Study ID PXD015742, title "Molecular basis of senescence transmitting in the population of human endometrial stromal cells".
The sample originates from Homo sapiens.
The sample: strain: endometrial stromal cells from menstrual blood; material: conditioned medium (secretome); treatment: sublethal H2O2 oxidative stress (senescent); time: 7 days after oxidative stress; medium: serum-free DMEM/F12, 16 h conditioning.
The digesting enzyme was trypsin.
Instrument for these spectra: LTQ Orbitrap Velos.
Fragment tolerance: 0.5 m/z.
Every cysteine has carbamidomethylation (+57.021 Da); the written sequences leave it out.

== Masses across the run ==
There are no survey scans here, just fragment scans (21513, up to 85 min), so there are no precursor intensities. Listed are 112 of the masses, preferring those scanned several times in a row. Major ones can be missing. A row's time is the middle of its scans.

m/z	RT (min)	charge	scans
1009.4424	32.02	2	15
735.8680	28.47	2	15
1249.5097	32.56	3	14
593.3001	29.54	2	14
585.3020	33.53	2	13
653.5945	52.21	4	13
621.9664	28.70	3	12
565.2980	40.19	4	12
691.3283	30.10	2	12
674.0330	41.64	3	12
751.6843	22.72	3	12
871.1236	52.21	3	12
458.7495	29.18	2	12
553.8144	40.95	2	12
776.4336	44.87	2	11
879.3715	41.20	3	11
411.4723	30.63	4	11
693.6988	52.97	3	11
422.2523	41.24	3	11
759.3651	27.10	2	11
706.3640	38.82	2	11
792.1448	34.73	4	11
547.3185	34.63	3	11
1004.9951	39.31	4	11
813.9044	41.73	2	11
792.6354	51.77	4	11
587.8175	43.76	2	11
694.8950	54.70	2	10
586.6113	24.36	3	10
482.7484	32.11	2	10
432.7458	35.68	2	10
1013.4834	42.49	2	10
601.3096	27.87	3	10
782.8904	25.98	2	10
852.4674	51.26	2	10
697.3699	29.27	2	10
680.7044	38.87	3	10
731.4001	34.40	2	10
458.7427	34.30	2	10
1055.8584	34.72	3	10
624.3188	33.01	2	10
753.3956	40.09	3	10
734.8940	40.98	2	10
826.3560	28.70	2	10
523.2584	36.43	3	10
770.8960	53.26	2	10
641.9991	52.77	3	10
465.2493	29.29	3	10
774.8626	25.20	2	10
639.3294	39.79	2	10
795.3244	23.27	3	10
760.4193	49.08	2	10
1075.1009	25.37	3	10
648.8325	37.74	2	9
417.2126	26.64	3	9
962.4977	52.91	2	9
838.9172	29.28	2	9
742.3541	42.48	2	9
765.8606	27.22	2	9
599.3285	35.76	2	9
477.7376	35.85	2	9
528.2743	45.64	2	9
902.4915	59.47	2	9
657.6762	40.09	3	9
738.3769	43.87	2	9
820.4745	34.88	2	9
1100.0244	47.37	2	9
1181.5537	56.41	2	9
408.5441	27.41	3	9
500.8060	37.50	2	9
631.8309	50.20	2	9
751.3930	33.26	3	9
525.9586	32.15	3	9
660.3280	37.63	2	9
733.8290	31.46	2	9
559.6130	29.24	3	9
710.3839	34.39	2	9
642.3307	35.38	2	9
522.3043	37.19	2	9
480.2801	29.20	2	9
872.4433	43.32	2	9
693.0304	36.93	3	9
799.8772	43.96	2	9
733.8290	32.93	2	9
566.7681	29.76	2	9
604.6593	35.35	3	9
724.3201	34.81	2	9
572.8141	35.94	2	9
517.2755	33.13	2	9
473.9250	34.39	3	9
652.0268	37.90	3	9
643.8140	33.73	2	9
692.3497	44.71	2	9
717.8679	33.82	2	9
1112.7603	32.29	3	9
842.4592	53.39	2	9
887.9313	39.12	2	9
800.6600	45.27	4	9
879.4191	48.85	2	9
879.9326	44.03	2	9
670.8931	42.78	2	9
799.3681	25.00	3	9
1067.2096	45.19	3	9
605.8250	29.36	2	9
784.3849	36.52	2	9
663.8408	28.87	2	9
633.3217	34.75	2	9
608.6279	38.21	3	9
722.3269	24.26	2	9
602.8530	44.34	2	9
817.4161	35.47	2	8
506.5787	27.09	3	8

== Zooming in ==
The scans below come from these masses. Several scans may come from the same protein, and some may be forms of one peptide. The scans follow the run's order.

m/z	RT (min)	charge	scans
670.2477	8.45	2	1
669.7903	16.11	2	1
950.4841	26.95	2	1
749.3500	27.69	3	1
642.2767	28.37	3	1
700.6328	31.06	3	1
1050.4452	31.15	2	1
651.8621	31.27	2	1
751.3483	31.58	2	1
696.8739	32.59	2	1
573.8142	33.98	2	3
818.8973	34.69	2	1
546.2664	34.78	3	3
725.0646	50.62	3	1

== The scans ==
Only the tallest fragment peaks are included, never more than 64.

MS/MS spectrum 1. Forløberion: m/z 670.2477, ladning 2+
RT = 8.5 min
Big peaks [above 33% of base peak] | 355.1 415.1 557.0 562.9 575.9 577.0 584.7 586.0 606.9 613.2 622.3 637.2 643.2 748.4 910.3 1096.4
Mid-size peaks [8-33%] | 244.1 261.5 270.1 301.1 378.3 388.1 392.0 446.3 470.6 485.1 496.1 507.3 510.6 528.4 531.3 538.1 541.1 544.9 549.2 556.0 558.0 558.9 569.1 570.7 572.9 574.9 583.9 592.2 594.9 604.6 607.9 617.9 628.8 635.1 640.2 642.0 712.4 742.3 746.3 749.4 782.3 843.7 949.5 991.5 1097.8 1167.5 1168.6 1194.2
Ions assigned: y4 = 507.3, y5 +D = 622.3, y6 +C = 782.3, y7 +Q = 910.3, y9 +GE = 1096.4, y10++ +Q = 613.2, b2 +DQ = 244.1, b3 +G = 301.1
Assignment: DQGEQCDDMNK
Match confidence: 0.99
Source protein: Pappalysin-1 (PAPPA, Q13219)

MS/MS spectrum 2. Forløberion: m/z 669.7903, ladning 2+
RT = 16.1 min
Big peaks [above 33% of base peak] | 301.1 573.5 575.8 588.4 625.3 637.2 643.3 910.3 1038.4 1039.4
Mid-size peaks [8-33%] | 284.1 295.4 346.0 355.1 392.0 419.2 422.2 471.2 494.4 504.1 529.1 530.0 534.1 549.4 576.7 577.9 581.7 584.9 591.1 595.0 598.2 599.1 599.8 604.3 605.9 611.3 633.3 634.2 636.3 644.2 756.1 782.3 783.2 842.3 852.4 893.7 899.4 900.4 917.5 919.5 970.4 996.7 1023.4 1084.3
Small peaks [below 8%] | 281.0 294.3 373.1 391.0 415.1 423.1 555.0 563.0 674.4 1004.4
Ions assigned: y3 +SCR = 422.2, y6 +CTV = 782.3, y7 +Q = 910.3, y9 +GA = 1038.4, y10++ +H = 588.4, b2 +YH = 301.1, b8 = 917.5, b9 +S = 1004.4, y5-H2O = 604.3, b8-H2O = 899.4, y3 isotope = 423.1, y6 isotope = 783.2, y9 isotope = 1039.4
Assignment: YHGAQCTVSCR
Match confidence: 0.99
Source protein: Pappalysin-1 (PAPPA, Q13219)

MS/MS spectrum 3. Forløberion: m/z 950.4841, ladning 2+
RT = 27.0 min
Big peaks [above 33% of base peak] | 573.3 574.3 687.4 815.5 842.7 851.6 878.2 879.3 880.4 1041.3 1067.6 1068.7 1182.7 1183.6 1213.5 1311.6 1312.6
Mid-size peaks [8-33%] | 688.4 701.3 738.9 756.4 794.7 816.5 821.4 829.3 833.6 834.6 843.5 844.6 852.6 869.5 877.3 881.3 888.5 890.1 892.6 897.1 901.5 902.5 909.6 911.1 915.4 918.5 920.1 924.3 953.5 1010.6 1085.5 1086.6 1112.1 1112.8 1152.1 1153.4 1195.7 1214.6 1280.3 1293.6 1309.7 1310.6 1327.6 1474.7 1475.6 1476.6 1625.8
Ions assigned: y5 = 573.3, y6 +N = 687.4, y7 +K = 815.5, y9 +DH = 1067.6, y10 +D = 1182.7, y11 +E = 1311.6, y12 +Y = 1474.7, y13++ +L = 794.7, y14++ +N = 851.6, b9 = 1085.5, b10 +K = 1213.5, b11 +N = 1327.6, y11-H2O = 1293.6, b6-NH3 = 701.3, b11-NH3 = 1310.6, y5 isotope = 574.3, y6 isotope = 688.4, y7 isotope = 816.5, y9 isotope = 1068.7, y10 isotope = 1183.6, b10 isotope = 1214.6, y11 isotope = 1312.6, y12 isotope = 1475.6
Assignment: VVNLYEDDHKNPTVTR
Match confidence: 0.99
Source protein: Pappalysin-1 (PAPPA, Q13219)

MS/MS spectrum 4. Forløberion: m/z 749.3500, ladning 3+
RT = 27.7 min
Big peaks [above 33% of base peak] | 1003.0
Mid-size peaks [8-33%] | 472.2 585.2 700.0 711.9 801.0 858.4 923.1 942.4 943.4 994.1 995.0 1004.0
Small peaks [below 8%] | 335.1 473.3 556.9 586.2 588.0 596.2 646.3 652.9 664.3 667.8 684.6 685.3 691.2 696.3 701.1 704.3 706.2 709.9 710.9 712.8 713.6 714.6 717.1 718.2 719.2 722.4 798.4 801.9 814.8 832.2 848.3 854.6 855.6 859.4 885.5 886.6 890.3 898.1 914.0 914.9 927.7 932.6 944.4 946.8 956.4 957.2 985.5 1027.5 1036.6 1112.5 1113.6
Ions assigned: y2 +CR = 335.1, y3 +H = 472.2, y4 +I = 585.2, y6 +NV = 798.4, y7 +S = 885.5, y8 +G = 942.4, y10 +GL = 1112.5, y10++ = 556.9, y12++ +SQ = 664.3, y13++ +A = 700.0, y15++ +SD = 801.0, y16++ +D = 858.4, y17++ +E = 923.1, y18++ +C = 1003.0, y19+++ +K = 711.9, b5 = 646.3, b7 +SD = 848.3, b11++ = 596.2, b18++ = 956.4, y18-H2O++ = 994.1, y3 isotope = 473.3, y4 isotope = 586.2, y8 isotope = 943.4, y10 isotope = 1113.6
Assignment: IKCEDSDASQGLGSNVIHCR
Match confidence: 0.99
Source protein: Pappalysin-1 (PAPPA, Q13219)

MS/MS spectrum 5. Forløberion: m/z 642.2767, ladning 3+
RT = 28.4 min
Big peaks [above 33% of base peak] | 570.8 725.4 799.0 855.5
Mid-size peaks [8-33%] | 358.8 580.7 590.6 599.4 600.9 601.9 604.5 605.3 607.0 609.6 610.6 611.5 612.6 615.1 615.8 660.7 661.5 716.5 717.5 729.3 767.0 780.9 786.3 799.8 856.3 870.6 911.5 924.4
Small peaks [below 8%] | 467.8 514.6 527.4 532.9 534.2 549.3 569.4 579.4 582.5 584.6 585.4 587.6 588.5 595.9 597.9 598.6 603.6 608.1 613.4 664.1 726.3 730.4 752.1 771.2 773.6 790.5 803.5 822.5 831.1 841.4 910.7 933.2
Ions assigned: y5++ = 358.8, y9++ = 580.7, y10++ +C = 660.7, y11++ +E = 725.4, y12++ +M(ox) = 799.0, y13++ +I = 855.5, y13+++ = 570.8, y5 or y11-H2O++ = 716.5
Assignment: NTIM(ox)ECQVCGFHEQR
Match confidence: 0.99
Source protein: Thrombospondin-3 (THBS3, P49746)

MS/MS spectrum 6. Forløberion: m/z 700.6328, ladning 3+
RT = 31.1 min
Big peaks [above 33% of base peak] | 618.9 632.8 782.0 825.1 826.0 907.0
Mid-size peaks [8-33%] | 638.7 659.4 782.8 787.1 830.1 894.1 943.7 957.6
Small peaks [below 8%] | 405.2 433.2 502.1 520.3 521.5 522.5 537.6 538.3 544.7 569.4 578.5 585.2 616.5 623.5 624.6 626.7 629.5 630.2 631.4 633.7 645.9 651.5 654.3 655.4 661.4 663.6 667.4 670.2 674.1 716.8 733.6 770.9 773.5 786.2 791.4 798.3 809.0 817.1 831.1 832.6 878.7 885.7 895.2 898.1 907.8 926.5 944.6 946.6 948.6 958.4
Ions assigned: y5 = 654.3, y6 +H = 791.4, y13++ = 782.0, y14++ +S = 825.1, y15++ +Y = 907.0, y16++ +T = 957.6, y16+++ = 638.7, b5 = 538.3
Assignment: GETYSPAEQSCVHFACEK
Match confidence: 0.99
Source protein: Pappalysin-1 (PAPPA, Q13219)

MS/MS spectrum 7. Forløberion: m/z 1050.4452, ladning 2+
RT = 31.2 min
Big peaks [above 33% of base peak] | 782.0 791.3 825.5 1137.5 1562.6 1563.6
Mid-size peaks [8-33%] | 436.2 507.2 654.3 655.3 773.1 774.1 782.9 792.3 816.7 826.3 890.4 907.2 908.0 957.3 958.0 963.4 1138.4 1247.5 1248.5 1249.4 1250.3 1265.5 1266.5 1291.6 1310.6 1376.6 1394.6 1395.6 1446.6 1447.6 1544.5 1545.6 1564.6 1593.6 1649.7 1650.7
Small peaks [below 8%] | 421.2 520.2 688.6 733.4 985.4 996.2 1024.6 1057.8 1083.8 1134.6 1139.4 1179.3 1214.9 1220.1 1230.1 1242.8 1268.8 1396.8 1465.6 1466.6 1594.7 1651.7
The same neutral mass as scan 6, at another charge and at about the same time. Shared peaks include that scan's y5, y6, y13++, y14++, y15++ and y16++.
Ions assigned: y3 +CEK = 436.2, y4 +A = 507.2, y5 +F = 654.3, y6 +H = 791.3, y7 +V = 890.4, y9 +SC = 1137.5, y10 +Q = 1265.5, y11 +E = 1394.6, y12 +A = 1465.6, y12++ = 733.4, y13 +P = 1562.6, y13++ = 782.0, y14 +S = 1649.7, y14++ = 825.5, y15++ +Y = 907.2, y16++ +T = 957.3, b9 = 963.4, b13 = 1446.6, b14 +F = 1593.6, y10-H2O = 1247.5, y10-NH3 = 1248.5, y11-H2O = 1376.6, y13-NH3 = 1545.6, b5-H2O = 520.2, b12-H2O = 1291.6, y5 isotope = 655.3, y6 isotope = 792.3, y9 isotope = 1138.4, y10-NH3 isotope = 1249.4, y10 isotope = 1266.5, y11 isotope = 1395.6, y12 isotope = 1466.6, y13 isotope = 1563.6, b14 isotope = 1594.7, y14 isotope = 1650.7
Assignment: GETYSPAEQSCVHFACEK
Match confidence: 0.99
Source protein: Pappalysin-1 (PAPPA, Q13219)

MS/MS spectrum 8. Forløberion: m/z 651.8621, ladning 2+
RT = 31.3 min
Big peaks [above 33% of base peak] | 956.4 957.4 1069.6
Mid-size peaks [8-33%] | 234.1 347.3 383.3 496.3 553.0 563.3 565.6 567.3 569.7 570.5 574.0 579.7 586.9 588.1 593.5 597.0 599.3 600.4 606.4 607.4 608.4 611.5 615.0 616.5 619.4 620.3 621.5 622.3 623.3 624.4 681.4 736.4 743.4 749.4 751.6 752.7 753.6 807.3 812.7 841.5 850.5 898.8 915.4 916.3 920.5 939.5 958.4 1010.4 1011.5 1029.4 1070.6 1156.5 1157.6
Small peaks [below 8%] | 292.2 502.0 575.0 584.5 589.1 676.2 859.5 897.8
Ions assigned: y2 +SK = 234.1, y3 +I = 347.3, y5 +CD = 622.3, y6 +N = 736.4, y7 +A = 807.3, y8 +L = 920.5, y10++ +LI = 574.0, b3 +RLI = 383.3, b4 +L = 496.3, b5 +A = 567.3, b6 +N = 681.4, b7 +C = 841.5, b8 +D = 956.4, b9 +I = 1069.6, b10 +S = 1156.5, b8-NH3 = 939.5, b8 isotope = 957.4, b9 isotope = 1070.6, b10 isotope = 1157.6
Assignment: RLILANCDISK
Match confidence: 0.99
Source protein: Pappalysin-1 (PAPPA, Q13219)

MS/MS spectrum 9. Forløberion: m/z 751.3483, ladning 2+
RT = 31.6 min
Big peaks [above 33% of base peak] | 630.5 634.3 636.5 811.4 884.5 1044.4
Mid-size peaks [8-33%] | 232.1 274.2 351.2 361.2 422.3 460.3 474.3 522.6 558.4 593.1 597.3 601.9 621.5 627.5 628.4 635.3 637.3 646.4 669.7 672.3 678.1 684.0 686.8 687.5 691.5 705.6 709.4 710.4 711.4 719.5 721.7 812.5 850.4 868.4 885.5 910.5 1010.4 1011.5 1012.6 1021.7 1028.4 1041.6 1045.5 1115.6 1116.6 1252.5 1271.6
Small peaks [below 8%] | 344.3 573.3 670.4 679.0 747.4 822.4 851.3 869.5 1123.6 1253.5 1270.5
Ions assigned: y2 +GR = 232.1, y3 +E = 361.2, y4 +L = 474.3, y5 +C = 634.3, y6 +L = 747.4, y7 +H = 884.5, y8 +C = 1044.4, y9 +A = 1115.6, y9++ = 558.4, y10++ +S = 601.9, y11++ +G = 630.5, y12++ +L = 686.8, b8 = 868.4, b9 +C = 1028.4, b11 +LE = 1270.5, y3-NH3 = 344.3, b8-H2O = 850.4, b9-H2O = 1010.4, b10-H2O = 1123.6, b11-H2O = 1252.5, y5 isotope = 635.3, b8-H2O isotope = 851.3, b8 isotope = 869.5, y7 isotope = 885.5, y8 isotope = 1045.5, y9 isotope = 1116.6, b11-H2O isotope = 1253.5
Assignment: ELGSACHLCLEGR
Match confidence: 0.99
Source protein: Pappalysin-1 (PAPPA, Q13219)

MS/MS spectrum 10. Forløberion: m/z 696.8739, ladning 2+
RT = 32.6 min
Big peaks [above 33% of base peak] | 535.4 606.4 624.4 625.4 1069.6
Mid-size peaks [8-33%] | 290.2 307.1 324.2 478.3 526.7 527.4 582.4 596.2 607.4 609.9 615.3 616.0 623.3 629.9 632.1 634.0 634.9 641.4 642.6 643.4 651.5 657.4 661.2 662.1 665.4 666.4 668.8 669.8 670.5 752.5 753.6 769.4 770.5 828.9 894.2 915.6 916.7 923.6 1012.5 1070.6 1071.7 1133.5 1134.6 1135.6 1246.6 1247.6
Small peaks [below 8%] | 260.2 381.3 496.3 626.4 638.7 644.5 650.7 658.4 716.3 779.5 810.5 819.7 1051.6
Ions assigned: y2 +LK = 260.2, y5 +PGI = 527.4, y6 +P = 624.4, y7 +K = 752.5, y8 +Y = 915.6, y9 +P = 1012.5, y10 +G = 1069.6, y10++ = 535.4, b2 +YC = 324.2, b3 +G = 381.3, b4 +P = 478.3, b5 +Y = 641.4, b6 +K = 769.4, b10 = 1133.5, b11 +L = 1246.6, y10-H2O = 1051.6, b5-H2O = 623.3, y6 isotope = 625.4, b6 isotope = 770.5, y10 isotope = 1070.6, b10 isotope = 1134.6, b11 isotope = 1247.6
Assignment: YCGPYKPPGILK
Match confidence: 0.99
Source protein: N(4)-(beta-N-acetylglucosaminyl)-L-asparaginase (AGA, P20933)

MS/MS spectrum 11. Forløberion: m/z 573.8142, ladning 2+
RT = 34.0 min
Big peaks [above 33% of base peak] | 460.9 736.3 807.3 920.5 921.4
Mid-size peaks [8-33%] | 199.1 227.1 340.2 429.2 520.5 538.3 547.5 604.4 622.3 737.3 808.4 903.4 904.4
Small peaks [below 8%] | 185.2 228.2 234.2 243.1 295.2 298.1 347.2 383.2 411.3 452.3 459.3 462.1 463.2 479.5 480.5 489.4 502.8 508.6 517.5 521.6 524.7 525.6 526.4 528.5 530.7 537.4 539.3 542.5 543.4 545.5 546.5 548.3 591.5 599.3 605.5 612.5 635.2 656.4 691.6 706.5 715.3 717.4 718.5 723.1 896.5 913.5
Against scan 8, the neutral mass is about 156.10 Da lighter. Recurring here: scan 8's y2, y3, y5, y6, y7 and y8. Moved by the same mass: that scan's b3 to 227.1 (b2 here), b4 to 340.2 (b3 here), b5 to 411.3 (b4 here), b9 to 913.5 (b8 here).
Ions assigned: y2 +SK = 234.2, y3 +I = 347.2, y5 +CD = 622.3, y6 +N = 736.3, y7 +A = 807.3, y8 +L = 920.5, y8++ = 460.9, b2 +LI = 227.1, b3 +L = 340.2, b4 +A = 411.3, b8 = 913.5, y8-NH3 = 903.4, b8-NH3 = 896.5, a2 = 199.1, a4 = 383.2, y6 isotope = 737.3, y7 isotope = 808.4, y8-NH3 isotope = 904.4, y8 isotope = 921.4
Assignment: LILANCDISK
Match confidence: 0.99
Source protein: Pappalysin-1 (PAPPA, Q13219)

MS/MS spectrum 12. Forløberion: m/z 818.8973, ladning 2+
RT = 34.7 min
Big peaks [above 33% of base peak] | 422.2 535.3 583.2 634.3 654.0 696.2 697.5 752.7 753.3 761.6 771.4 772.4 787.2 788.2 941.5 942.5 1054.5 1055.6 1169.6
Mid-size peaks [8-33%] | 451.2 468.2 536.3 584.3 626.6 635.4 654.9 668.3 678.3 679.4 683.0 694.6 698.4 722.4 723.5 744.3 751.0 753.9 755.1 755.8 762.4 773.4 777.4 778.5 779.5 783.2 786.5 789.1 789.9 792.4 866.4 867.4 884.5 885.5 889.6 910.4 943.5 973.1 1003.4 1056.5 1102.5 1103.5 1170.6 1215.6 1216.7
Ions assigned: y3 +SCR = 422.2, y4 +L = 535.3, y5 +V = 634.3, y6 +H = 771.4, y7 +L = 884.5, y8 +G = 941.5, y9 +L = 1054.5, y10 +D = 1169.6, y11++ +H = 654.0, y12++ +S = 697.5, y13++ +Q = 761.6, b4 = 468.2, b5 +D = 583.2, b6 +L = 696.2, b7 +G = 753.3, b8 +L = 866.4, b9 +H = 1003.4, b10 +V = 1102.5, b11 +L = 1215.6, b4-NH3 = 451.2, b6-H2O = 678.3, a6 = 668.3, y4 isotope = 536.3, b5 isotope = 584.3, y5 isotope = 635.4, y6 isotope = 772.4, y8 isotope = 942.5, y9 isotope = 1055.6, y10 isotope = 1170.6, b11 isotope = 1216.7
Assignment: DQSHDLGLHVLSCR
Match confidence: 0.99
Source protein: Pappalysin-1 (PAPPA, Q13219)

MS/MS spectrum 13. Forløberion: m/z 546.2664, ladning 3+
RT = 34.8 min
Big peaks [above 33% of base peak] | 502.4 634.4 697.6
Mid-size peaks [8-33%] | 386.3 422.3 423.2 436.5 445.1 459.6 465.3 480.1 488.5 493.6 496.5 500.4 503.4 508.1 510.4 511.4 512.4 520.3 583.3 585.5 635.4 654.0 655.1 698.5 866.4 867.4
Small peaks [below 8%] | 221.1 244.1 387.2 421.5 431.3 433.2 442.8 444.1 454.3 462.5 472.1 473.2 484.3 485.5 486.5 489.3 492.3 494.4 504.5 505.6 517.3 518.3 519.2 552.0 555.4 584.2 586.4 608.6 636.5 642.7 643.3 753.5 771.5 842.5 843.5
Same neutral mass as scan 12, in a different charge state and at about the same time. Shared peaks include that scan's b5, b8, y3, y5, y6, y11++ and y12++.
Ions assigned: y3 +SCR = 422.3, y5 +VL = 634.4, y6 +H = 771.5, y6++ = 386.3, y7++ +L = 442.8, y10++ +DLG = 585.5, y11++ +H = 654.0, y11+++ = 436.5, y12++ +S = 697.6, y13+++ +Q = 508.1, b2 +DQ = 244.1, b5 +SHD = 583.3, b8 +LGL = 866.4, b9++ +H = 502.4, b10++ +V = 552.0, b11++ +L = 608.6, b13+++ +SC = 488.5, y4-H2O = 517.3, b5 isotope = 584.2, y5 isotope = 635.4, b8 isotope = 867.4
Assignment: DQSHDLGLHVLSCR
Match confidence: 0.99
Source protein: Pappalysin-1 (PAPPA, Q13219)

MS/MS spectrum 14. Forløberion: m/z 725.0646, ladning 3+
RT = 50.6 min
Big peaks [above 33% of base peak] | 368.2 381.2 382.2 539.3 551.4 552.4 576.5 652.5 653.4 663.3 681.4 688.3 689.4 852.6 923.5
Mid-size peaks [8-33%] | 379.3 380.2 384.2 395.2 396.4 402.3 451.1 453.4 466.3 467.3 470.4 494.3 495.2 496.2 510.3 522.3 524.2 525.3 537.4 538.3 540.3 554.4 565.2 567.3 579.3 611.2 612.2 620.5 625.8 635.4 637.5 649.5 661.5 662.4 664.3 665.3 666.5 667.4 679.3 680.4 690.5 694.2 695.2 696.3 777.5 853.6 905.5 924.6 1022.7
Ions assigned: y3 +LNR = 402.3, y4 +H = 539.3, y5 +L = 652.5, y8 +ASI = 923.5, y9 +V = 1022.7, b5 = 567.3, b7 +PL = 777.5, b8 +Q = 905.5, b10++ +MD = 576.5, b12++ +VA = 661.5, y3-H2O = 384.2, b11++ or y11-H2O++ = 625.8, y7 or y15++ = 852.6, y4 isotope = 540.3, y5 isotope = 653.4, y8 isotope = 924.6
Assignment: VVRDPPLQMDVASILHLNR
Match confidence: 0.90
Source protein: Pappalysin-1 (PAPPA, Q13219)

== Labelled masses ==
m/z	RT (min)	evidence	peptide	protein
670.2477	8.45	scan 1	DQGEQCDDMNK	PAPPA
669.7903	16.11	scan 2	YHGAQCTVSCR	PAPPA
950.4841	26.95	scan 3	VVNLYEDDHKNPTVTR	PAPPA
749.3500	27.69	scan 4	IKCEDSDASQGLGSNVIHCR	PAPPA
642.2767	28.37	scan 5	NTIM(ox)ECQVCGFHEQR	THBS3
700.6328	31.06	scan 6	GETYSPAEQSCVHFACEK	PAPPA
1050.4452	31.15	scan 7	GETYSPAEQSCVHFACEK	PAPPA
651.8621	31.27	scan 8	RLILANCDISK	PAPPA
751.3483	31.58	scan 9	ELGSACHLCLEGR	PAPPA
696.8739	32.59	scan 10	YCGPYKPPGILK	AGA
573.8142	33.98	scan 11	LILANCDISK	PAPPA
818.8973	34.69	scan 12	DQSHDLGLHVLSCR	PAPPA
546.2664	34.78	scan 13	DQSHDLGLHVLSCR	PAPPA
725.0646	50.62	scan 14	VVRDPPLQMDVASILHLNR	PAPPA

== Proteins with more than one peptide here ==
- Scans 1, 2, 3, 4, 6, 7, 8, 9, 11, 12, 13 and 14: 10 peptides of Pappalysin-1 (PAPPA, Q13219). These scans cover residues 357-372, 408-418, 705-717, 888-906, 955-965, 1127-1140, 1195-1212, 1233-1243 and 1440-1459 of its 1627 residues.